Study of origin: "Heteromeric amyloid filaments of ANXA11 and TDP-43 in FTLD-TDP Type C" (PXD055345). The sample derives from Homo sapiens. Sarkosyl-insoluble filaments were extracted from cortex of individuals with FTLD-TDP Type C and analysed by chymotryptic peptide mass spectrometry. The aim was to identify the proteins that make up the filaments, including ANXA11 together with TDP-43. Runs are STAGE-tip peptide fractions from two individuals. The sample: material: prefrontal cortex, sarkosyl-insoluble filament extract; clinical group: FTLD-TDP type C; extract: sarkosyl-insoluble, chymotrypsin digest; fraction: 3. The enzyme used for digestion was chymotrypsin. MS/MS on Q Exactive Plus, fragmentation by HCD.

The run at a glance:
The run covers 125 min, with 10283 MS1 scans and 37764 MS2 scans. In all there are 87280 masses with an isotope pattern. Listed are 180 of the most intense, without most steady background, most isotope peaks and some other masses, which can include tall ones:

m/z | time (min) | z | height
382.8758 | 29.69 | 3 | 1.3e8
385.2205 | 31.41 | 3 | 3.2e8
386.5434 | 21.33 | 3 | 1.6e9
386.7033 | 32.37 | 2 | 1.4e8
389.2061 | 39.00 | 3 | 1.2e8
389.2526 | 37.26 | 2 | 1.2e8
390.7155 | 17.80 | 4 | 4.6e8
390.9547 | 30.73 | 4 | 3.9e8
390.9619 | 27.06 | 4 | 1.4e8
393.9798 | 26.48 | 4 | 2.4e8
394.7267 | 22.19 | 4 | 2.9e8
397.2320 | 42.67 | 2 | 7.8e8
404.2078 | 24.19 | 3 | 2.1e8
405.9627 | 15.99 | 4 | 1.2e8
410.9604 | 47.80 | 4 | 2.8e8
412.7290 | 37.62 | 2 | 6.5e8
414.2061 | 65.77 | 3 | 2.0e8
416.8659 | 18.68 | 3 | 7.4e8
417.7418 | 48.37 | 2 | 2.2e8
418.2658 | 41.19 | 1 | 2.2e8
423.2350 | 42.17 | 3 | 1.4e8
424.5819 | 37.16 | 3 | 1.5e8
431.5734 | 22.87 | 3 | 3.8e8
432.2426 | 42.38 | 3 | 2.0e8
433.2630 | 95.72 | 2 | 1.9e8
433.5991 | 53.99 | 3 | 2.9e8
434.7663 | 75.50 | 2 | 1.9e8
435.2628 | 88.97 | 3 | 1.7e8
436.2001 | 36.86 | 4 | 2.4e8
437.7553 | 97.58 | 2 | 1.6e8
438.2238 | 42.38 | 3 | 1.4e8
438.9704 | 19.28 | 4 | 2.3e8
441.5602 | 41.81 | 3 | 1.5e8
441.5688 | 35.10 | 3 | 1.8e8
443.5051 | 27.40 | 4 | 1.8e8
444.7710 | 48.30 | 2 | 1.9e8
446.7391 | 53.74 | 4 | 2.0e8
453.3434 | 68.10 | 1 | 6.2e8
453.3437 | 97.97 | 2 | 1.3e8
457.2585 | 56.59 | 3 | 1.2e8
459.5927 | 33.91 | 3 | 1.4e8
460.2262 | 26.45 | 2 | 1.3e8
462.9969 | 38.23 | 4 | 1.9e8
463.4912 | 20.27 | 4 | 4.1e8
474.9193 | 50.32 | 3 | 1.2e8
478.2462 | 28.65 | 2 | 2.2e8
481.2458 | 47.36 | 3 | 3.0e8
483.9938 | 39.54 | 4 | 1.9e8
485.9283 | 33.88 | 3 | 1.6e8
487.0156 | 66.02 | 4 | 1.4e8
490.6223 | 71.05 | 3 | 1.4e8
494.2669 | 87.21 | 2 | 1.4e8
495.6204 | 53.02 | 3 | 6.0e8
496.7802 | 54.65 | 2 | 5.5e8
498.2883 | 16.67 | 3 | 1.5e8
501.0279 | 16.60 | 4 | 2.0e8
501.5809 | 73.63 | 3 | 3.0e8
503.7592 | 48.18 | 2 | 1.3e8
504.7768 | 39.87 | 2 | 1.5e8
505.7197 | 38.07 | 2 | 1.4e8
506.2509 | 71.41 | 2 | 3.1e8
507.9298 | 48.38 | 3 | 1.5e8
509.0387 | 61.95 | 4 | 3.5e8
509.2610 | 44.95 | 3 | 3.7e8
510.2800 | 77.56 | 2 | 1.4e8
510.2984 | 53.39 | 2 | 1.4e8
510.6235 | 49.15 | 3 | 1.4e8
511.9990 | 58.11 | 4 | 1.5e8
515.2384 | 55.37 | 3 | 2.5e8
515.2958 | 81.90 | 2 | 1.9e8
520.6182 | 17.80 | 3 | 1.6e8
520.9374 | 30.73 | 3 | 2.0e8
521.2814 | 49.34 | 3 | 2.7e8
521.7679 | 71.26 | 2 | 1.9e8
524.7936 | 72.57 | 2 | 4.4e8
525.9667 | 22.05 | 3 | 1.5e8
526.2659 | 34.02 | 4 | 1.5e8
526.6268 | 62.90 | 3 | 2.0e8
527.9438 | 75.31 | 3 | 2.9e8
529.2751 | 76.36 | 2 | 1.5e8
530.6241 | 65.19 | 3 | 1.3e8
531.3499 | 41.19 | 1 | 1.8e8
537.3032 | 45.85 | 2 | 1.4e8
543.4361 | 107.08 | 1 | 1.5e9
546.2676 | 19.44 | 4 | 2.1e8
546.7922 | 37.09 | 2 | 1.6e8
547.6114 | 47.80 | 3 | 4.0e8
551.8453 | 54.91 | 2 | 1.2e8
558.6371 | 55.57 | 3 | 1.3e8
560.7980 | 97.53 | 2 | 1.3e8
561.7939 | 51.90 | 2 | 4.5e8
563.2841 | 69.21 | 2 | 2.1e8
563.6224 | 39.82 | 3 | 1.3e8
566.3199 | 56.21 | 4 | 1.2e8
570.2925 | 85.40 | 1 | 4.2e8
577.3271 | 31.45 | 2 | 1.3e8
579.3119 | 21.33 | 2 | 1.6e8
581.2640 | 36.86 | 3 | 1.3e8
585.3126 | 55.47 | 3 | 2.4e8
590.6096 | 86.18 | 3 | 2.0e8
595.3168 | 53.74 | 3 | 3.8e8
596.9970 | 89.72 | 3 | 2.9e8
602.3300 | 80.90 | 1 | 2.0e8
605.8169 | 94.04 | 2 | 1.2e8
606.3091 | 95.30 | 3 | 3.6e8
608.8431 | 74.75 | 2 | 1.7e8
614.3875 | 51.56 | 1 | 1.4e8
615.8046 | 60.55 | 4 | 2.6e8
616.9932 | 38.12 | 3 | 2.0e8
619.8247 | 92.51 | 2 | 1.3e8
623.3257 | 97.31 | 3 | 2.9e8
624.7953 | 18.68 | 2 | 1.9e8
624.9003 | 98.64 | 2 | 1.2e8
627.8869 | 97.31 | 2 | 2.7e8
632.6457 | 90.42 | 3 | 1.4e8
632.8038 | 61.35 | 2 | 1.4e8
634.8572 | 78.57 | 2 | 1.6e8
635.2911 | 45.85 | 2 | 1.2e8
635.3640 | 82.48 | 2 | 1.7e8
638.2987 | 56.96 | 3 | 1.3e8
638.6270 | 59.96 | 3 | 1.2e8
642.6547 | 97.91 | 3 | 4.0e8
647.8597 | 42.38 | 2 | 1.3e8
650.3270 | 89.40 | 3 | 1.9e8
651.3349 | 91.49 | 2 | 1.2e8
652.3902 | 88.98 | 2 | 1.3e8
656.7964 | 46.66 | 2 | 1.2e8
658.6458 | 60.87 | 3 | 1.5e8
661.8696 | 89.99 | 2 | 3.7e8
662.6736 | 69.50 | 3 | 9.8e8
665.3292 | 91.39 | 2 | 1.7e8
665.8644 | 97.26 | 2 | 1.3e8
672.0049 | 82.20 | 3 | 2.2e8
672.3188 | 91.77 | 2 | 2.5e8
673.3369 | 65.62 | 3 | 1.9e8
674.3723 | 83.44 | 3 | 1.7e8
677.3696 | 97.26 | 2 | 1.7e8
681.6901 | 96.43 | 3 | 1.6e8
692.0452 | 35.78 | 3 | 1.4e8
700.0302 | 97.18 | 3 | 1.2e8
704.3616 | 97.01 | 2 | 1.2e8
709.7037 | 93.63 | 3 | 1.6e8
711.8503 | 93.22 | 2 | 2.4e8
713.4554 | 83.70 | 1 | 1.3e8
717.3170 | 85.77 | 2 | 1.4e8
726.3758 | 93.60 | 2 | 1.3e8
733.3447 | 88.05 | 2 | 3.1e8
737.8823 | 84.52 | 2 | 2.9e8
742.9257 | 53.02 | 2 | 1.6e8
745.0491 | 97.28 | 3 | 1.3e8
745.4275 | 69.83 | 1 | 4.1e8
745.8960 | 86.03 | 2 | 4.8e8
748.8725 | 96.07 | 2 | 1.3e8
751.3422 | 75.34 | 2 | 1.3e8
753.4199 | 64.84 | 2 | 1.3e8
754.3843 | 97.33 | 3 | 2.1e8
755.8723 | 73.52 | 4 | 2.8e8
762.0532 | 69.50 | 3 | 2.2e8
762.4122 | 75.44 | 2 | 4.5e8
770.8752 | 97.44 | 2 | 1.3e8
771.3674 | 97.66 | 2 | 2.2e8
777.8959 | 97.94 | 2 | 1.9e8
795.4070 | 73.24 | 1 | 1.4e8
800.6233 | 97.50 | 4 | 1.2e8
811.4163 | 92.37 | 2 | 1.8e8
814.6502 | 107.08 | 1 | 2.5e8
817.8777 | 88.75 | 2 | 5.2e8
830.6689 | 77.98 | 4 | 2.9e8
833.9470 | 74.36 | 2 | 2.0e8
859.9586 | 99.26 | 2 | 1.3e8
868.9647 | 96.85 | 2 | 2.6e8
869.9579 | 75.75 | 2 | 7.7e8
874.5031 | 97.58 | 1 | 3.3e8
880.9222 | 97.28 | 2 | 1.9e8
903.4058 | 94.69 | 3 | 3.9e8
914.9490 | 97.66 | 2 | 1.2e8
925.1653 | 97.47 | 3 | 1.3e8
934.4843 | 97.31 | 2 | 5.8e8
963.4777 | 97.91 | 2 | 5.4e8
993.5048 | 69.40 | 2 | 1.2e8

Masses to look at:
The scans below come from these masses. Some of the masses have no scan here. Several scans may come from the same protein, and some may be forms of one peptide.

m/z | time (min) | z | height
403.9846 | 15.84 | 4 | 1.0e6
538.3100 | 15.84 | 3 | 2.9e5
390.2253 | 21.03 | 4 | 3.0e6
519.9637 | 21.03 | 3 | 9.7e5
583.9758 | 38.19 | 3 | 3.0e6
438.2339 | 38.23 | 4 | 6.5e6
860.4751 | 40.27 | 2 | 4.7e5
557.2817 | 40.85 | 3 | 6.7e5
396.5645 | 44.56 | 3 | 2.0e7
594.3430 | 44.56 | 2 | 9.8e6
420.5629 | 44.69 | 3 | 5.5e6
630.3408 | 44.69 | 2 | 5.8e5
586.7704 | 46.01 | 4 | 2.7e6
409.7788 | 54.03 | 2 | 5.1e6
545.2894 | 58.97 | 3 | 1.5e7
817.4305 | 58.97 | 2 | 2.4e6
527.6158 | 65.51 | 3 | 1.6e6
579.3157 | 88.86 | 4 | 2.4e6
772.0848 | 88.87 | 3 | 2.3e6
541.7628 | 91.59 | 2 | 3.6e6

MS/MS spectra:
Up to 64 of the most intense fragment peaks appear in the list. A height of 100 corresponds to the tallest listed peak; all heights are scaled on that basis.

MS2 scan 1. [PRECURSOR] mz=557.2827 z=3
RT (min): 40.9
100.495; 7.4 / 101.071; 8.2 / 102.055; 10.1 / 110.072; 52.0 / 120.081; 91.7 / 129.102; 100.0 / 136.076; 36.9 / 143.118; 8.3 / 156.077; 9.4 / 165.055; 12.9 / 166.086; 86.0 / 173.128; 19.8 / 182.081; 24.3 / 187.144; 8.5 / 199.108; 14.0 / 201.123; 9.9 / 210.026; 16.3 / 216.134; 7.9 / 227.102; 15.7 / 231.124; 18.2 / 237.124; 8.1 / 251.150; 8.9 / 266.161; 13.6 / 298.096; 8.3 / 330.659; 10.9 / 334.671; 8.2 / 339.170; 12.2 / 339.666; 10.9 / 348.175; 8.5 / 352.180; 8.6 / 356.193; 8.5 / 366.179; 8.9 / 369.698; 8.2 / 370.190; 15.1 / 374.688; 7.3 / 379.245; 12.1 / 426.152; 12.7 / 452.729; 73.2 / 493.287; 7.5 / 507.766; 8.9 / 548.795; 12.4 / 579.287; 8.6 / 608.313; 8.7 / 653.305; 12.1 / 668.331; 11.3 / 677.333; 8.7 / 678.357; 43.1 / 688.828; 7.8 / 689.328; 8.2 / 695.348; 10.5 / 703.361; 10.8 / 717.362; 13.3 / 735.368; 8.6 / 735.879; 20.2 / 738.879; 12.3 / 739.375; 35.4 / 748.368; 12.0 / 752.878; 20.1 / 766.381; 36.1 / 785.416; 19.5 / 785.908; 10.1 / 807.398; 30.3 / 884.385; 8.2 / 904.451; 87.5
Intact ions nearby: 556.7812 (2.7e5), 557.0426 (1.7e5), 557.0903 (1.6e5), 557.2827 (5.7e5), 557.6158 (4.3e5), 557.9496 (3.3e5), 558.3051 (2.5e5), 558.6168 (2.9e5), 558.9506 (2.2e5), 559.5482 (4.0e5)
Likeliest peptide: KHINDSAPEVRDAAF - 99%
From: Cytoskeleton-associated protein 5 (CKAP5, Q14008)
Interpreted peaks: {"y1+": 166.086, "y2+": 237.124, "y5+": 579.287, "y6+": 678.357, "y7+": 807.398, "y8+": 904.451, "y8++": 452.729, "b2+": 266.161, "b3+": 379.245, "b4+": 493.287, "b5+": 608.313, "b6+": 695.348, "b6++": 348.175, "b7+": 766.381, "b13++": 717.362, "b14++": 752.878, "b6-H2O+": 677.333, "b6-H2O++": 339.170, "b6-NH3++": 339.666, "b7-H2O+": 748.368, "b7-H2O++": 374.688, "internal PE-CO": 199.108, "internal PE": 227.102, "internal HI": 251.150, "internal PEVRDA": 668.331, "E immonium": 102.055, "H immonium": 110.072, "F immonium": 120.081}

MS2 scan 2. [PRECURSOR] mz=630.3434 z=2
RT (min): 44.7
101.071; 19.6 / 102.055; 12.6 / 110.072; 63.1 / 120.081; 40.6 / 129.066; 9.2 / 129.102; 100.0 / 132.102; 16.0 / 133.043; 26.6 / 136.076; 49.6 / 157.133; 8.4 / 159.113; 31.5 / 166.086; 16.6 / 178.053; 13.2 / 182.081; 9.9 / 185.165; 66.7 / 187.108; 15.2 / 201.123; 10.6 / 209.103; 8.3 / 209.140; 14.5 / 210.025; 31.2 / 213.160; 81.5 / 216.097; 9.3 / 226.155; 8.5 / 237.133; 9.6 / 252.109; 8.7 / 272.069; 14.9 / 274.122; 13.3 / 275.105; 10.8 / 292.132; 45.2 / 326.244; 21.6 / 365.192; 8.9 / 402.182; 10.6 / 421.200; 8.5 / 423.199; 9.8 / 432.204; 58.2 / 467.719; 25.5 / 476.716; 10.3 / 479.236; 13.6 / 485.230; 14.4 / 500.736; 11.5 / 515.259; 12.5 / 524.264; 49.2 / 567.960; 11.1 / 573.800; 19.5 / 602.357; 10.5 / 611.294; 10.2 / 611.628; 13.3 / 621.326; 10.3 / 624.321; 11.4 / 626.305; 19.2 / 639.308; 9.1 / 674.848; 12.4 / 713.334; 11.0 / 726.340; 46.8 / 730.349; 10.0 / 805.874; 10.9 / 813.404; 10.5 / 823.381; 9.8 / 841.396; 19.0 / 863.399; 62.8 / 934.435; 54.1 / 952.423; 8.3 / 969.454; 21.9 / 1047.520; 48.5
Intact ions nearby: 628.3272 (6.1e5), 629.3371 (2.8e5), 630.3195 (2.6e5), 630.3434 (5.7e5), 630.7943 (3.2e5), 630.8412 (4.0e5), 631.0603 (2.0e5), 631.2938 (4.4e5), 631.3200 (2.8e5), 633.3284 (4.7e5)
Likeliest peptide: IVLAHSERTSF - 99%
From: NAD(P)H dehydrogenase [quinone] 1 (NQO1, P15559)
Interpreted peaks: {"y1+": 166.086, "y5+": 639.308, "y6+": 726.340, "y7+": 863.399, "y7++": 432.204, "y8+": 934.435, "y8++": 467.719, "y9+": 1047.520, "y9++": 524.264, "y10++": 573.800, "b2+": 213.160, "b3+": 326.244, "y7-H2O++": 423.199, "y9-H2O++": 515.259, "a2+": 185.165, "internal AH": 209.103, "E immonium": 102.055, "H immonium": 110.072, "F immonium": 120.081}
Looks chimeric with: INHNFSQQC(cam)L/2 at m/z 630.79, with y1+ 132.102, y2+ 292.132, b3+ 365.192, b4+ 479.236, b5+ 626.305, b6+ 713.334, b7+ 841.396, b8+ 969.454

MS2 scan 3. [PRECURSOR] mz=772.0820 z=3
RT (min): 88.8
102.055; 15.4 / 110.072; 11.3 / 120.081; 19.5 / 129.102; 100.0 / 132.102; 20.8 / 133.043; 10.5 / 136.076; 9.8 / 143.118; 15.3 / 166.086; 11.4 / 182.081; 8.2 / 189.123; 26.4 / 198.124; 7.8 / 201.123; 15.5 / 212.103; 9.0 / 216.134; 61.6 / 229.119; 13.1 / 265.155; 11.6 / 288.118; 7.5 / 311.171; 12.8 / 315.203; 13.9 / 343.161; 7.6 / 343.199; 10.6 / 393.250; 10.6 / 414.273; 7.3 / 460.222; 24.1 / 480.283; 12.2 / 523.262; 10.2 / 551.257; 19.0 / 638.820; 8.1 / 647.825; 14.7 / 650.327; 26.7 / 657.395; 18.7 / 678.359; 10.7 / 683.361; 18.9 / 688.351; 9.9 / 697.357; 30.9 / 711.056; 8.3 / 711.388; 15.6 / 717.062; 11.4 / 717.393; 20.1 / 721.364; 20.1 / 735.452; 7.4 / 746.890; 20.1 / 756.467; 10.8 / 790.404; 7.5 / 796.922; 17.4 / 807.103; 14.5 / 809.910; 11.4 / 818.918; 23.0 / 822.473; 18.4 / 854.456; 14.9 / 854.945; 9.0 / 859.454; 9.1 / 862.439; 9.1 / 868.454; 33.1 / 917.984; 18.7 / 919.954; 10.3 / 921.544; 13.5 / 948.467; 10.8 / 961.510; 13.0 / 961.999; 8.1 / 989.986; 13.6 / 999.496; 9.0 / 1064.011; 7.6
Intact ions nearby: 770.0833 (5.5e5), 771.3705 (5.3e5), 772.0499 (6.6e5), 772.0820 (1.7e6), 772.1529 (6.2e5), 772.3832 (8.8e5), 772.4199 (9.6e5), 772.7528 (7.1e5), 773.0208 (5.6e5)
Likeliest peptide: VENAHVAGKTTGEVVSGVVSKVF - 99%
From: Cytoskeleton-associated protein 5 (CKAP5, Q14008)
Interpreted peaks: {"y1+": 166.086, "y2+": 265.155, "y3+": 393.250, "y4+": 480.283, "y8+": 822.473, "y9+": 921.544, "b2+": 229.119, "b3+": 343.161, "b5+": 551.257, "b6+": 650.327, "b7+": 721.364, "b13++": 647.825, "b14++": 697.357, "b15++": 746.890, "b16++": 790.404, "b17++": 818.918, "b18++": 868.454, "b19++": 917.984, "b20++": 961.510, "b13-H2O++": 638.820, "b14-H2O++": 688.351, "b17-H2O++": 809.910, "b18-H2O++": 859.454, "a2+": 201.123, "a5+": 523.262, "internal SK-H2O": 198.124, "internal SK": 216.134, "internal TGE": 288.118, "internal VSK": 315.203, "internal VVSG": 343.199, "internal VVSK": 414.273, "E immonium": 102.055, "H immonium": 110.072, "F immonium": 120.081}

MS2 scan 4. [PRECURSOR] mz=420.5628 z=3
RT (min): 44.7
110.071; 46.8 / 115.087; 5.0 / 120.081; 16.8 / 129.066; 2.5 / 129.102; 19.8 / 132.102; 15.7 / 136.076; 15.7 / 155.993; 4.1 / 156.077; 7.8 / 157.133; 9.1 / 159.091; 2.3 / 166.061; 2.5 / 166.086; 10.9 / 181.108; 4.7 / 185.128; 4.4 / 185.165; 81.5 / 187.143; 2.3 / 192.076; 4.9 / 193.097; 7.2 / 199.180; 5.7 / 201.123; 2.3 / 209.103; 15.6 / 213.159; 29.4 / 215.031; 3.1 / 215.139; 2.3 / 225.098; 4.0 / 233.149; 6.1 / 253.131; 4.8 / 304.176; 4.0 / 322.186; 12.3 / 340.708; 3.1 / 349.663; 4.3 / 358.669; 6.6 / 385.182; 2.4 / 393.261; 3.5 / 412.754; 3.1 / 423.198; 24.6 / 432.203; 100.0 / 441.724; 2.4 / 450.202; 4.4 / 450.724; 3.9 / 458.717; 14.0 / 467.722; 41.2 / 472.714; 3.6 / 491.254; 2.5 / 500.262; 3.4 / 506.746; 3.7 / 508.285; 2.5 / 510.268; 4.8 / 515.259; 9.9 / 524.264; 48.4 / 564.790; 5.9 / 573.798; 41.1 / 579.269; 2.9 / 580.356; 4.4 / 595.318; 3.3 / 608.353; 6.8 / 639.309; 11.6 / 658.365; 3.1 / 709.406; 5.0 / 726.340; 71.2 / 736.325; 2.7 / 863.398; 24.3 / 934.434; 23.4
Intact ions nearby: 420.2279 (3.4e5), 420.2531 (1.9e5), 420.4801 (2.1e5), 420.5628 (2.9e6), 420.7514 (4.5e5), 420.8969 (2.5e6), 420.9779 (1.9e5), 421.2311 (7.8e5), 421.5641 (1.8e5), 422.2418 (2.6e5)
The same neutral mass as scan 2, in a different charge state and at about the same time. The peaks in common include scan 2's y5+, y6+, y7+, y7++, y8+, y8++, y9++ and y10++.
Likeliest peptide: IVLAHSERTSF - 99%
From: NAD(P)H dehydrogenase [quinone] 1 (NQO1, P15559)
Interpreted peaks: {"y1+": 166.086, "y4+": 510.268, "y5+": 639.309, "y6+": 726.340, "y7+": 863.398, "y7++": 432.203, "y8+": 934.434, "y8++": 467.722, "y9++": 524.264, "y10++": 573.798, "b2+": 213.159, "y7-H2O++": 423.198, "y8-H2O++": 458.717, "y9-H2O++": 515.259, "y10-H2O++": 564.790, "a2+": 185.165, "internal LA-CO": 157.133, "internal AH-CO": 181.108, "internal LA": 185.128, "internal AH": 209.103, "internal HS": 225.098, "internal LAH": 322.186, "H immonium": 110.071, "F immonium": 120.081}

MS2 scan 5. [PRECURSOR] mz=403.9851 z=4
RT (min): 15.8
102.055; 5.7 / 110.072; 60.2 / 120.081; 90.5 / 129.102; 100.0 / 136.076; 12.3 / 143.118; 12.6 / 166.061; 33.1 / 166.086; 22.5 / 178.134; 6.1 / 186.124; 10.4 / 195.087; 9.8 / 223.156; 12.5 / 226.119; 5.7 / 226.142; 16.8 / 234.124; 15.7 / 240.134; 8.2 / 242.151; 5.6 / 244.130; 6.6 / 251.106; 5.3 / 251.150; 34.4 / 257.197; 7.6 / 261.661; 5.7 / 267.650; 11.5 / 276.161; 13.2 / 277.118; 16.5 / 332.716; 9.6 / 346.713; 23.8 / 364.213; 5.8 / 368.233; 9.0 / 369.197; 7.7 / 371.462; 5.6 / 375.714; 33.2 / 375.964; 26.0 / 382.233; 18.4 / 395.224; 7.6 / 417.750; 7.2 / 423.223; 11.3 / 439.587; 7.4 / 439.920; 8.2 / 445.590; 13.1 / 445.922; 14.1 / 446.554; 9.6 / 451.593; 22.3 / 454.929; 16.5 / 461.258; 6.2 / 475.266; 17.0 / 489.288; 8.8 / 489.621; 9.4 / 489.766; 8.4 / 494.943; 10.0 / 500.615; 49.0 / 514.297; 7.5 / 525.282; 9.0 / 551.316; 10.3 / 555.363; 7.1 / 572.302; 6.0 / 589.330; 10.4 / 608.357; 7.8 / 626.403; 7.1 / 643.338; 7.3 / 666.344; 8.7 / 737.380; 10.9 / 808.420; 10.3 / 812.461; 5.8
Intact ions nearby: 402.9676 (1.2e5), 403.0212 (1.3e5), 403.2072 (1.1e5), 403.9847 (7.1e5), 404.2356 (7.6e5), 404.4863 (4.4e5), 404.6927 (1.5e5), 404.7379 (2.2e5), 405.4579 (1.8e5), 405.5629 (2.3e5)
Likeliest peptide: IHGKKAGLAADKKEF - 99%
From: Cytoskeleton-associated protein 5 (CKAP5, Q14008)
Interpreted peaks: {"y1+": 166.086, "y3+": 423.223, "y4+": 551.316, "y4++": 276.161, "y5+": 666.344, "y6+": 737.380, "y6++": 369.197, "y7+": 808.420, "y8++": 461.258, "y9++": 489.766, "y10++": 525.282, "y11++": 589.330, "y13+++": 454.929, "y14+++": 500.615, "y14++++": 375.714, "b2+": 251.150, "b7++": 346.713, "y2-H2O+": 277.118, "y4-NH3++": 267.650, "a2+": 223.156, "internal GK": 186.124, "internal HG": 195.087, "internal AGL": 242.151, "internal DK": 244.130, "internal KK": 257.197, "E immonium": 102.055, "H immonium": 110.072, "F immonium": 120.081, "y14++++ isotope": 375.964}

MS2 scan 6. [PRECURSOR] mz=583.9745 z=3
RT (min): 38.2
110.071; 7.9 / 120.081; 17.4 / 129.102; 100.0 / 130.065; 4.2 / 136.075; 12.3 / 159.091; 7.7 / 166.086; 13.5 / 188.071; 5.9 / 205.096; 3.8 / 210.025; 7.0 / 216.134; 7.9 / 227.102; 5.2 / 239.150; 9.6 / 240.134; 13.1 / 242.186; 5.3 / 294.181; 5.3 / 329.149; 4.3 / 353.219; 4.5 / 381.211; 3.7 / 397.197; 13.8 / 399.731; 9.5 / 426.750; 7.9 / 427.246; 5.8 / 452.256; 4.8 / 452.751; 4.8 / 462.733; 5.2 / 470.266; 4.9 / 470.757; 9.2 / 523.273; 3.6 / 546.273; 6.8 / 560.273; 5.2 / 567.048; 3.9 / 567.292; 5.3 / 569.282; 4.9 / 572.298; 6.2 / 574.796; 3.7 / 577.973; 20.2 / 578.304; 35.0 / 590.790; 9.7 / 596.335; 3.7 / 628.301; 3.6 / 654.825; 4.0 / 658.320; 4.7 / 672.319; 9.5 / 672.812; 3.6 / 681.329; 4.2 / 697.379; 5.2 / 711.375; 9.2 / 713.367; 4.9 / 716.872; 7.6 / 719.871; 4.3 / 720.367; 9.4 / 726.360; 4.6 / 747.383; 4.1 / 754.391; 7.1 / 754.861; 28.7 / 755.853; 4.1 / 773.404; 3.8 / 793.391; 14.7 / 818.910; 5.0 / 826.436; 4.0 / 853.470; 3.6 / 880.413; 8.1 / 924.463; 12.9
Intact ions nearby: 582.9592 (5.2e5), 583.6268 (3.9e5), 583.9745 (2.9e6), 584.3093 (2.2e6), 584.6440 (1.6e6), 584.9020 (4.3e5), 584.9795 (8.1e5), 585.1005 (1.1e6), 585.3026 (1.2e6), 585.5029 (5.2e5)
Likeliest peptide: QKIKDEKSPEWSKF - 99%
From: Cytoskeleton-associated protein 5 (CKAP5, Q14008)
Interpreted peaks: {"y1+": 166.086, "y2+": 294.181, "y3+": 381.211, "y4+": 567.292, "y6+": 793.391, "y6++": 397.197, "y7+": 880.413, "y9++": 569.282, "y12++": 747.383, "y9-H2O++": 560.273, "b2-H2O+": 239.150, "b2-NH3+": 240.134, "b2-H2O++": 120.081, "b3-NH3+": 353.219, "b5-NH3+": 596.335, "b7-NH3+": 853.470, "b7-H2O++": 426.750, "b7-NH3++": 427.246, "b8-H2O++": 470.266, "b8-NH3++": 470.757, "b12-H2O++": 719.871, "b12-NH3++": 720.367, "prec-H2O+++": 577.973, "prec-NH3+++": 578.304, "internal KS": 216.134, "internal PE": 227.102, "internal KI": 242.186, "W immonium": 159.091}

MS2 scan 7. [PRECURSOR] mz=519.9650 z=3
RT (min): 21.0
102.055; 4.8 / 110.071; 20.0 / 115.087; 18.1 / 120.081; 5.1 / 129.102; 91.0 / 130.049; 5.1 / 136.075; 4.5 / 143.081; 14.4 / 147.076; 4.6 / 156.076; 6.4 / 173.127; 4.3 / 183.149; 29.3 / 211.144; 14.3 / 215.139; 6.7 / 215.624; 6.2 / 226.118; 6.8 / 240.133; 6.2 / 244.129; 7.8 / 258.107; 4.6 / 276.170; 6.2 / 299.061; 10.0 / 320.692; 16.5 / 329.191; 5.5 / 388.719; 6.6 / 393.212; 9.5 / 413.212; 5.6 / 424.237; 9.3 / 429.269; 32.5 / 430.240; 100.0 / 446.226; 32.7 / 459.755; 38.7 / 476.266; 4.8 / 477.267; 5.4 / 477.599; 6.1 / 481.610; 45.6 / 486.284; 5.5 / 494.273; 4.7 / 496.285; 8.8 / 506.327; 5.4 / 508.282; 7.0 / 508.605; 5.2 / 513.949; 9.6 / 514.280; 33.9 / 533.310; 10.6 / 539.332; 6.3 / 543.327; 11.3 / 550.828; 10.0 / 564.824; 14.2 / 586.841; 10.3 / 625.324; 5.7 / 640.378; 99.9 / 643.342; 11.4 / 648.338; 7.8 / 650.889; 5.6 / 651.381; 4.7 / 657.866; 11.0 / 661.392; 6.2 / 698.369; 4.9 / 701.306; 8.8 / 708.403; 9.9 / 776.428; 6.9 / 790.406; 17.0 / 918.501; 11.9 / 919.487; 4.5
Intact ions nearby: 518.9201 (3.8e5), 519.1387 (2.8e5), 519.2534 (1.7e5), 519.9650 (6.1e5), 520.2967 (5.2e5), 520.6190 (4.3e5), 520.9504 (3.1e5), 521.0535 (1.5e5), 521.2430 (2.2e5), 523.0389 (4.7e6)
Likeliest peptide: AADKKEFKPLPGRT - 99%
From: Cytoskeleton-associated protein 5 (CKAP5, Q14008)
Interpreted peaks: {"y4+": 430.240, "y4++": 215.624, "y5+": 543.327, "y6+": 640.378, "y6++": 320.692, "y10++": 586.841, "y11++": 650.889, "y12++": 708.403, "b2+": 143.081, "b3+": 258.107, "b6+": 643.342, "b7+": 790.406, "b8+": 918.501, "b8++": 459.755, "b9++": 508.282, "b10++": 564.824, "y1-H2O+": 102.055, "y4-NH3+": 413.212, "b5-H2O+": 496.285, "b6-H2O+": 625.324, "a2+": 115.087, "internal PL-CO": 183.149, "internal PL": 211.144, "internal DK": 244.129, "internal FK": 276.170, "internal KKEF": 533.310, "F immonium": 120.081}

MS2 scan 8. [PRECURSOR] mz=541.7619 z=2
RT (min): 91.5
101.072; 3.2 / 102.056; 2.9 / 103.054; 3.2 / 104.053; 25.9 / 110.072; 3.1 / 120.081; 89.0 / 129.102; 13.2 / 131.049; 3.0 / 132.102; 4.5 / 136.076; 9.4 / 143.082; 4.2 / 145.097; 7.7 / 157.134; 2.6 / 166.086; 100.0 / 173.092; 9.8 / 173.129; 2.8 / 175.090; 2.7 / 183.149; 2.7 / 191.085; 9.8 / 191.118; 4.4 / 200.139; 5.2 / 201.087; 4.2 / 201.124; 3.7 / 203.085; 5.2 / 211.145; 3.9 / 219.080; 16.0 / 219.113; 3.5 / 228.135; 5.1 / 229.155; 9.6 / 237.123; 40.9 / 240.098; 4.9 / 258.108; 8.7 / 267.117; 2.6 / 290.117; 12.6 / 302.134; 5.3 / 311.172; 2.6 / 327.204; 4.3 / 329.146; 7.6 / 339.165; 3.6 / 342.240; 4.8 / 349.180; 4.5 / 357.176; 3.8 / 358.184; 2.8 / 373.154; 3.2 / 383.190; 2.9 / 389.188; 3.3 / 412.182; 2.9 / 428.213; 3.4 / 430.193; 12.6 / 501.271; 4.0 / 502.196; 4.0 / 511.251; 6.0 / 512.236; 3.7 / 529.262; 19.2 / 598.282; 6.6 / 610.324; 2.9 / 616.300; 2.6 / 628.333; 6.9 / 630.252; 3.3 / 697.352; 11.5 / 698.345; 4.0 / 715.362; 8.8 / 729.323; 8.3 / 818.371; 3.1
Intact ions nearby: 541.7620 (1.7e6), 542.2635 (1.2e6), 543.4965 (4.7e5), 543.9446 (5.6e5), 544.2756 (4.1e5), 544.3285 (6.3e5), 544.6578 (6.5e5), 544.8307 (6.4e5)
Likeliest peptide: TAEQVVSMAF - 99%
From: Cytoskeleton-associated protein 5 (CKAP5, Q14008)
Interpreted peaks: {"y1+": 166.086, "y2+": 237.123, "b2+": 173.092, "b3+": 302.134, "b4+": 430.193, "b5+": 529.262, "b6+": 628.333, "b7+": 715.362, "y2-H2O+": 219.113, "b4-H2O+": 412.182, "b5-H2O+": 511.251, "b5-NH3+": 512.236, "b6-H2O+": 610.324, "b7-H2O+": 697.352, "a2+": 145.097, "a5+": 501.271, "internal MA-CO": 175.090, "internal SM-CO": 191.085, "internal QV-CO": 200.139, "internal AE": 201.087, "internal MA": 203.085, "internal SM": 219.080, "internal QV": 228.135, "internal EQ-H2O": 240.098, "internal EQ": 258.108, "internal SMA": 290.117, "internal QVV": 327.204, "internal AEQ": 329.146, "internal EQV-H2O": 339.165, "internal EQV": 357.176, "internal VSMA": 389.188, "internal AEQV": 428.213, "Q immonium": 101.072, "E immonium": 102.056, "M immonium": 104.053, "F immonium": 120.081}

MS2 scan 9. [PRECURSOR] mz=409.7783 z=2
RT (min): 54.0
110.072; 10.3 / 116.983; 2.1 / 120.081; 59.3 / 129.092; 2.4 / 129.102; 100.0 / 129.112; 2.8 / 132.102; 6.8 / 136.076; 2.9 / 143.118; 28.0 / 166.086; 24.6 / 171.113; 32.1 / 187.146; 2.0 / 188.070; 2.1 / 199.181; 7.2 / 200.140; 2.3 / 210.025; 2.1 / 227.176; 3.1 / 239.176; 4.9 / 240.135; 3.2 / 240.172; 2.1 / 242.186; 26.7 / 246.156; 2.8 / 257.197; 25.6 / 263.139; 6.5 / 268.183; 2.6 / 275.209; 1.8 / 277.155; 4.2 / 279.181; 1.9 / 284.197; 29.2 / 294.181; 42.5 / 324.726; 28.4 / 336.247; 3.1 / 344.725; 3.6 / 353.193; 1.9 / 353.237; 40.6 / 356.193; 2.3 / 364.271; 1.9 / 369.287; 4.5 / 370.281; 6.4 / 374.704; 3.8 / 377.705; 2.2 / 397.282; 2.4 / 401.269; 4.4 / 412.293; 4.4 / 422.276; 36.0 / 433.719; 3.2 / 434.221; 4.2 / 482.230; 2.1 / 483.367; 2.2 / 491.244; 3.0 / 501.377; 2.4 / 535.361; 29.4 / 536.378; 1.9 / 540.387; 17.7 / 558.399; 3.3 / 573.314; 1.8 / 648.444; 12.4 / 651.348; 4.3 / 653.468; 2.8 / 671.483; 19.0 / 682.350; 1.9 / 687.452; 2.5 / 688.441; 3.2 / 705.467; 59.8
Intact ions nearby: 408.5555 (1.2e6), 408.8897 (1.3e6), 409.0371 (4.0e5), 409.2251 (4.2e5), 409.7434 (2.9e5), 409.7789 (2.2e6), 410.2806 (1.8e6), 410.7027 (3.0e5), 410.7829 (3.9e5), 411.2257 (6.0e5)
Likeliest peptide: LGLIKKF - 95%
From: Cytoskeleton-associated protein 5 (CKAP5, Q14008)
Interpreted peaks: {"y1+": 166.086, "y2+": 294.181, "y3+": 422.276, "y4+": 535.361, "y4++": 268.183, "y5+": 648.444, "y5++": 324.726, "y6+": 705.467, "y6++": 353.237, "b2+": 171.113, "b3+": 284.197, "b4+": 397.282, "b6+": 653.468, "y2-NH3+": 277.155, "y6-NH3+": 688.441, "y6-NH3++": 344.725, "a2+": 143.118, "a4+": 369.287, "prec-NH3++": 401.269, "internal LI-CO": 199.181, "internal LI": 227.176, "internal IK": 242.186, "internal KK": 257.197, "internal IKK": 370.281, "internal GLIK": 412.293, "internal LIKK": 483.367, "F immonium": 120.081}

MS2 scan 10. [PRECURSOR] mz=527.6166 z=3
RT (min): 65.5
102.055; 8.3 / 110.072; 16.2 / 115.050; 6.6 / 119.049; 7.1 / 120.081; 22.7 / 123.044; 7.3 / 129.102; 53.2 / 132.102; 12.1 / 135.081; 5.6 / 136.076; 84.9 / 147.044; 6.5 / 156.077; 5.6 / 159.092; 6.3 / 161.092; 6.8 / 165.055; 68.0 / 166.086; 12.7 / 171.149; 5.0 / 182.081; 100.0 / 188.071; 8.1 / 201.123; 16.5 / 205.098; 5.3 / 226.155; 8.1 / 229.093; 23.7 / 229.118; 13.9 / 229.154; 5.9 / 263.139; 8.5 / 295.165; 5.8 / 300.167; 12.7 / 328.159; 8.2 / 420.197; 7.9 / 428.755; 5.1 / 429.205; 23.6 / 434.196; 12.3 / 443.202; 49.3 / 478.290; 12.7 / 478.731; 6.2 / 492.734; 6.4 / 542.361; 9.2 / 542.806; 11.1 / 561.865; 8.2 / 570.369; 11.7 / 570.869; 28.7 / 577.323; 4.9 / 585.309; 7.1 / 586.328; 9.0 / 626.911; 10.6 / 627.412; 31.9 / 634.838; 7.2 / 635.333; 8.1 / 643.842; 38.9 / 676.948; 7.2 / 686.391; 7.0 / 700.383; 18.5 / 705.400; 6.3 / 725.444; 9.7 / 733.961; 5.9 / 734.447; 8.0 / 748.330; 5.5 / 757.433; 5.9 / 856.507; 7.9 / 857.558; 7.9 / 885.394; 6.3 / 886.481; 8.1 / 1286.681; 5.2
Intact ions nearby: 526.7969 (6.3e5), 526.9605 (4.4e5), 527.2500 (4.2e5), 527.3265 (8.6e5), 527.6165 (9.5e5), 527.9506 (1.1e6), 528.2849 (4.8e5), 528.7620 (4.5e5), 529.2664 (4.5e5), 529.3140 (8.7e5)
Likeliest peptide: KKKGWEVVESDLY - 99%
From: NAD(P)H dehydrogenase [quinone] 1 (NQO1, P15559)
Interpreted peaks: {"y1+": 182.081, "y2+": 295.165, "b2++": 129.102, "b6+": 757.433, "b7+": 856.507, "b7++": 428.755, "b8++": 478.290, "b9++": 542.806, "b10++": 586.328, "b11+": 1286.681, "b11++": 643.842, "b12++": 700.383, "b10-H2O++": 577.323, "b11-H2O++": 634.838, "b11-NH3++": 635.333, "E immonium": 102.055, "Y immonium": 136.076, "W immonium": 159.092}

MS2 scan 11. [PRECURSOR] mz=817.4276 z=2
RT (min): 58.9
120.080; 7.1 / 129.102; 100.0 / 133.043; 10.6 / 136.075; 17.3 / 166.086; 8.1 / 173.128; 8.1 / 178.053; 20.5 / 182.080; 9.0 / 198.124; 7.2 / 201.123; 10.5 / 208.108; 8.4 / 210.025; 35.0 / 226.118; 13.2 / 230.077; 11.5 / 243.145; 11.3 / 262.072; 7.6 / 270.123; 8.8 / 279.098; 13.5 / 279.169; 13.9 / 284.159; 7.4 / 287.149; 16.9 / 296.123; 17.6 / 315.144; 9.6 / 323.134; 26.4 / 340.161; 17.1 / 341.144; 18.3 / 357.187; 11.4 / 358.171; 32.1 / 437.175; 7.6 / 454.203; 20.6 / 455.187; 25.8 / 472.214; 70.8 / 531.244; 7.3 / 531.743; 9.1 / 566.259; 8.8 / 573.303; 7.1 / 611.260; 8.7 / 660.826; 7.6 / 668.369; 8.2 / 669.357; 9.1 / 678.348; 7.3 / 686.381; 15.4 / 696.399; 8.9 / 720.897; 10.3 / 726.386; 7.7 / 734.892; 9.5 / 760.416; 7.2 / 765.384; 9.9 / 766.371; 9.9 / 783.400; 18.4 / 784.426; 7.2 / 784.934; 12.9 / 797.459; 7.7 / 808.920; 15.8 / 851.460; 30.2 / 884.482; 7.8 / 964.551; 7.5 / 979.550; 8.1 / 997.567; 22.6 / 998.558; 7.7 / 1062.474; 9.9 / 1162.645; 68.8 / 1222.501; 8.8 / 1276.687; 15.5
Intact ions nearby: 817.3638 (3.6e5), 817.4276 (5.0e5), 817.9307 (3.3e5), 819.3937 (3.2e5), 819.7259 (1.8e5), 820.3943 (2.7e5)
Likeliest peptide: DNKNPTIKQQTSLF - 99%
From: Cytoskeleton-associated protein 5 (CKAP5, Q14008)
Interpreted peaks: {"y1+": 166.086, "y2+": 279.169, "y7+": 851.460, "y8+": 964.551, "y10+": 1162.645, "y11+": 1276.687, "b2+": 230.077, "b3+": 358.171, "b4+": 472.214, "b7+": 783.400, "b12++": 678.348, "b13++": 734.892, "b3-H2O+": 340.161, "b3-NH3+": 341.144, "b4-H2O+": 454.203, "b4-NH3+": 455.187, "b7-H2O+": 765.384, "b7-NH3+": 766.371, "prec-NH3++": 808.920, "internal SL-CO": 173.128, "internal SL": 201.123, "internal NK": 243.145, "internal NKN": 357.187, "internal PTIKQQ": 696.399, "F immonium": 120.080}

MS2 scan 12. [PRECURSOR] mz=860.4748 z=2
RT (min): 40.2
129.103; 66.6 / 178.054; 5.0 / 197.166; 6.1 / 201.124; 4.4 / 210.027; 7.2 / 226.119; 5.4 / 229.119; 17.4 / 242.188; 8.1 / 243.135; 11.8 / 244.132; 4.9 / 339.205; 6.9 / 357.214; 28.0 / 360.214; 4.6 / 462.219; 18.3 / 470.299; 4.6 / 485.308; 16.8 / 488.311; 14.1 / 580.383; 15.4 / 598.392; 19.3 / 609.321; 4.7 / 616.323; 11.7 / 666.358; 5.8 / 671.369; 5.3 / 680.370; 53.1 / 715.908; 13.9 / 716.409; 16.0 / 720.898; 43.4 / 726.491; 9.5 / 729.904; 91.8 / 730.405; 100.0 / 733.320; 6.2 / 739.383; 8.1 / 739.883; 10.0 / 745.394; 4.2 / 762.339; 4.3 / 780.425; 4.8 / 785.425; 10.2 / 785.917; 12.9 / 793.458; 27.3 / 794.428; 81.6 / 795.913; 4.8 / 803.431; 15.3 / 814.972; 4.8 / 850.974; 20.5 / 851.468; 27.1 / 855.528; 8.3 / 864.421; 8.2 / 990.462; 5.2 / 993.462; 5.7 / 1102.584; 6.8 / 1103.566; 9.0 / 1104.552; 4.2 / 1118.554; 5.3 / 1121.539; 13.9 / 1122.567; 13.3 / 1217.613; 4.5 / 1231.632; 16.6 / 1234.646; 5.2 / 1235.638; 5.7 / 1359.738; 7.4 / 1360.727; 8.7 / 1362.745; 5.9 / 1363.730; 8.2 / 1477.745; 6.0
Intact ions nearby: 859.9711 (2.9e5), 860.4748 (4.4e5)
Likeliest peptide: KLDKIKEC(cam)SEKVEL with an M+1 precursor - 99%
From: Cytoskeleton-associated protein 5 (CKAP5, Q14008)
Interpreted peaks: {"y3+": 360.214, "y4+": 488.311, "y7+": 864.421, "y8+": 993.462, "y9+": 1121.539, "y10+": 1234.646, "y11+": 1362.745, "y12+": 1477.745, "y12++": 739.383, "y13++": 795.913, "b2+": 242.188, "b3+": 357.214, "b4+": 485.308, "b5+": 598.392, "b6+": 726.491, "b7+": 855.528, "b9+": 1102.584, "b10+": 1231.632, "b10++": 616.323, "b11+": 1359.738, "b11++": 680.370, "b12++": 729.904, "b13++": 794.428, "y2-H2O+": 243.135, "y4-H2O+": 470.299, "y10-NH3+": 1217.613, "b3-H2O+": 339.205, "b5-H2O+": 580.383, "b11-H2O++": 671.369, "b12-H2O++": 720.898, "b13-H2O++": 785.425, "b13-NH3++": 785.917, "prec-H2O++": 850.974, "prec-NH3++": 851.468, "internal LD-CO": 201.124, "internal LD": 229.119, "b12++ isotope": 730.405, "y12++ isotope": 739.883}

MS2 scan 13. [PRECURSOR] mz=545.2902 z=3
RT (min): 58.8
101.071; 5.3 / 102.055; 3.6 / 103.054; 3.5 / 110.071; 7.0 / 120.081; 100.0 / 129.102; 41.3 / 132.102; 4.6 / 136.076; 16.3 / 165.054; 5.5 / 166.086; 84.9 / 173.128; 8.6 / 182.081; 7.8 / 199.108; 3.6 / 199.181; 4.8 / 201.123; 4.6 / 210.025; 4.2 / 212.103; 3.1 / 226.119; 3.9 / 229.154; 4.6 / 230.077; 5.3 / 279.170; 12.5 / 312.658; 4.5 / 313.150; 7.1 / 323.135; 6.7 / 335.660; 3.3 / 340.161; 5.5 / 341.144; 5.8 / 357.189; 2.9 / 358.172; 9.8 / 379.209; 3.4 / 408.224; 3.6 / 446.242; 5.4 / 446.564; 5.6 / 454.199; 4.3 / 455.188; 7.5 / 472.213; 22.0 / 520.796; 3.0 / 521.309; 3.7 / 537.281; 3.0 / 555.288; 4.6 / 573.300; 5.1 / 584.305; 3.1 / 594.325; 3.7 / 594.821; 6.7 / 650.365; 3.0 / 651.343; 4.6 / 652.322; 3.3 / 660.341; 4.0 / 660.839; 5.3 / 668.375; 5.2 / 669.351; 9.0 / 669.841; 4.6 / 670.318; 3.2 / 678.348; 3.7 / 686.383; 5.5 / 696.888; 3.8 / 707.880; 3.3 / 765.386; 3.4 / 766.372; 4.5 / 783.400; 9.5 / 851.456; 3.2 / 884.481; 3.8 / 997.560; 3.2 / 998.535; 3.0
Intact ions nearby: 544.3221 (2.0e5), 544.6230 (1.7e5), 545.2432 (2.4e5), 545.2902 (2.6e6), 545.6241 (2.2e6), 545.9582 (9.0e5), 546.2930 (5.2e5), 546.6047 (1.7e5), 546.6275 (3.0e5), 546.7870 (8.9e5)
The same neutral mass as scan 11, in a different charge state and at about the same time. The peaks in common include that scan's b2+, b3+, b4+, b7+, b12++, y1+, y2+ and y7+.
Likeliest peptide: DNKNPTIKQQTSLF - 99%
From: Cytoskeleton-associated protein 5 (CKAP5, Q14008)
Interpreted peaks: {"y1+": 166.086, "y2+": 279.170, "y7+": 851.456, "b2+": 230.077, "b3+": 358.172, "b4+": 472.213, "b6+": 670.318, "b6++": 335.660, "b7+": 783.400, "b10++": 584.305, "b12++": 678.348, "b3-H2O+": 340.161, "b3-NH3+": 341.144, "b4-H2O+": 454.199, "b4-NH3+": 455.188, "b7-H2O+": 765.386, "b7-NH3+": 766.372, "b12-H2O++": 669.351, "b12-NH3++": 669.841, "internal SL-CO": 173.128, "internal PT": 199.108, "internal SL": 201.123, "internal NP": 212.103, "internal NPT": 313.150, "internal NKN": 357.189, "Q immonium": 101.071, "F immonium": 120.081}

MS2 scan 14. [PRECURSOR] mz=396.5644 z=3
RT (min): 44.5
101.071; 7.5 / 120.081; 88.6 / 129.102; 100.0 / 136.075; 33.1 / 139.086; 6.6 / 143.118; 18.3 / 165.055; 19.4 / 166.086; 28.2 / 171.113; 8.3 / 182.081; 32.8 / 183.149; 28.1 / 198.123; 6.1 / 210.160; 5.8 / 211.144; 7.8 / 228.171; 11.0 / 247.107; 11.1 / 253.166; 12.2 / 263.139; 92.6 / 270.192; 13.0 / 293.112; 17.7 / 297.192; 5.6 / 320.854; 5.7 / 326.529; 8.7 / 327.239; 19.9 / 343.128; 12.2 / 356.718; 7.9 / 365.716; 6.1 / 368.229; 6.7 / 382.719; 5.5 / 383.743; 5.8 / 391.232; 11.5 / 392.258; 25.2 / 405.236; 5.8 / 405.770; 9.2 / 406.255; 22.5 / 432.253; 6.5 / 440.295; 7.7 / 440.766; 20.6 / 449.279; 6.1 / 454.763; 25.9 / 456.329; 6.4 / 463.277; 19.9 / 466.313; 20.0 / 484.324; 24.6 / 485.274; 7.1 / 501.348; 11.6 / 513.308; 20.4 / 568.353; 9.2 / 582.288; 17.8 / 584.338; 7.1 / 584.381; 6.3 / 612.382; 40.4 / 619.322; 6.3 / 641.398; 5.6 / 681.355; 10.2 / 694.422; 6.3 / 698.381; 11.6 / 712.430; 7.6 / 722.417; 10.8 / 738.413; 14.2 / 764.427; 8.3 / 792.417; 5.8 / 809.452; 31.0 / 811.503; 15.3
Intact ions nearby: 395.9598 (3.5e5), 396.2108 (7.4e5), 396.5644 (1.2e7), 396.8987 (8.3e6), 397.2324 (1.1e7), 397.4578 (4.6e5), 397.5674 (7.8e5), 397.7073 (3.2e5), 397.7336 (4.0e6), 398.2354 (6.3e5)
Likeliest peptide: KVVGEKAVNPF - 99%
From: Cytoskeleton-associated protein 5 (CKAP5, Q14008)
Interpreted peaks: {"y1+": 166.086, "y2+": 263.139, "b2+": 228.171, "b3+": 327.239, "b5+": 513.308, "b6+": 641.398, "b7+": 712.430, "b7++": 356.718, "b8+": 811.503, "b8++": 406.255, "b9++": 463.277, "b2-H2O+": 210.160, "b2-NH3+": 211.144, "b7-H2O+": 694.422, "b9-NH3++": 454.763, "F immonium": 120.081}

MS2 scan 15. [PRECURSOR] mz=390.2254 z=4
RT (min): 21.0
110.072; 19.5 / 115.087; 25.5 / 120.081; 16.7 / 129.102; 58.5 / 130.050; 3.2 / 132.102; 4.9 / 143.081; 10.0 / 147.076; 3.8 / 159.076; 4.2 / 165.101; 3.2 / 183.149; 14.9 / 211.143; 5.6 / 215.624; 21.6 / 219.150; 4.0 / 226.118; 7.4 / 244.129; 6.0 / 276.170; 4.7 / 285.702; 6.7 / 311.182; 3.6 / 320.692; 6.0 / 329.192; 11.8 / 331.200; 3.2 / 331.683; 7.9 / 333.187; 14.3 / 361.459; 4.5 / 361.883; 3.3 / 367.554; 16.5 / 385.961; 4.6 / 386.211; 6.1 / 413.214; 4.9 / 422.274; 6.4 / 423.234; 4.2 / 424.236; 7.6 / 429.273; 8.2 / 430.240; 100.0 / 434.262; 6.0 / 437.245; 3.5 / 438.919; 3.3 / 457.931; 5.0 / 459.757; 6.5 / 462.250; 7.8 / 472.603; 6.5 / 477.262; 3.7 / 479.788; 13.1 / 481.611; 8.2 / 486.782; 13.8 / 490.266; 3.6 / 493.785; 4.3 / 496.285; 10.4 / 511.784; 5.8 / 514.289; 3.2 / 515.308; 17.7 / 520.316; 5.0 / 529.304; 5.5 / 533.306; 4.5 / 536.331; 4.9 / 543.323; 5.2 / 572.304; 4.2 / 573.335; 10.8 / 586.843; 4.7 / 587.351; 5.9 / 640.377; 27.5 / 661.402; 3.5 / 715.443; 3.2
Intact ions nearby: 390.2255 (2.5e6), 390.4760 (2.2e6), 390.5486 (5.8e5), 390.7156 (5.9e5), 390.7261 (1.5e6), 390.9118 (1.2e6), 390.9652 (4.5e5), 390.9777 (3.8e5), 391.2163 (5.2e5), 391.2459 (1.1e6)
Same neutral mass as scan 7, in a different charge state and at about the same time. The peaks in common include that scan's b2+, b8++, y4+, y4++, y5+, y6+, y6++ and y10++.
Likeliest peptide: AADKKEFKPLPGRT - 99%
From: Cytoskeleton-associated protein 5 (CKAP5, Q14008)
Interpreted peaks: {"y2+": 276.170, "y3+": 333.187, "y4+": 430.240, "y4++": 215.624, "y5+": 543.323, "y6+": 640.377, "y6++": 320.692, "y10++": 586.843, "y11+++": 434.262, "y12+++": 472.603, "y13+++": 496.285, "b2+": 143.081, "b8++": 459.757, "y4-NH3+": 413.214, "a2+": 115.087, "internal PL-CO": 183.149, "internal PL": 211.143, "internal DK": 244.129, "internal PGR": 311.182, "internal KKEF": 533.306, "F immonium": 120.081}

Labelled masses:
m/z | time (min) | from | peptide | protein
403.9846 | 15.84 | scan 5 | IHGKKAGLAADKKEF | CKAP5
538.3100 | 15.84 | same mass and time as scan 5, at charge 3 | IHGKKAGLAADKKEF | CKAP5
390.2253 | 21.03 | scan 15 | AADKKEFKPLPGRT | CKAP5
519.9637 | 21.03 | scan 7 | AADKKEFKPLPGRT | CKAP5
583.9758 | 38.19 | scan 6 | QKIKDEKSPEWSKF | CKAP5
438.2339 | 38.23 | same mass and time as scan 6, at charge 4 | QKIKDEKSPEWSKF | CKAP5
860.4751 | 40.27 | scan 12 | KLDKIKEC(cam)SEKVEL with an M+1 precursor | CKAP5
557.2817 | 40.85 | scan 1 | KHINDSAPEVRDAAF | CKAP5
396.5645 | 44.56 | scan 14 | KVVGEKAVNPF | CKAP5
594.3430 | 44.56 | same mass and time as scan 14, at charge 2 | KVVGEKAVNPF | CKAP5
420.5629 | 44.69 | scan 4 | IVLAHSERTSF | NQO1
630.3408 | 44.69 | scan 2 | IVLAHSERTSF | NQO1
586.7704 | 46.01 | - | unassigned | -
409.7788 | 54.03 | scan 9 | LGLIKKF | CKAP5
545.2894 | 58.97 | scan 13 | DNKNPTIKQQTSLF | CKAP5
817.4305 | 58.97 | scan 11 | DNKNPTIKQQTSLF | CKAP5
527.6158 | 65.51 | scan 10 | KKKGWEVVESDLY | NQO1
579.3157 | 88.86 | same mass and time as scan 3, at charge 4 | VENAHVAGKTTGEVVSGVVSKVF | CKAP5
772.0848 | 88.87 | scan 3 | VENAHVAGKTTGEVVSGVVSKVF | CKAP5
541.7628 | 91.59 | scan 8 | TAEQVVSMAF | CKAP5

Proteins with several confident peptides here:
- Scans 1, 3, 5, 6, 7, 8, 9, 11, 12, 13, 14 and 15: 10 peptides of Cytoskeleton-associated protein 5 (CKAP5, Q14008). These scans cover residues 36-56, 76-98, 406-419, 446-460, 468-478, 486-521 and 715-724 of its 2032 residues.
- Scans 2, 4 and 10: 2 peptides of NAD(P)H dehydrogenase [quinone] 1 (NQO1, P15559). These scans cover residues 8-18 and 31-43 of its 274 residues.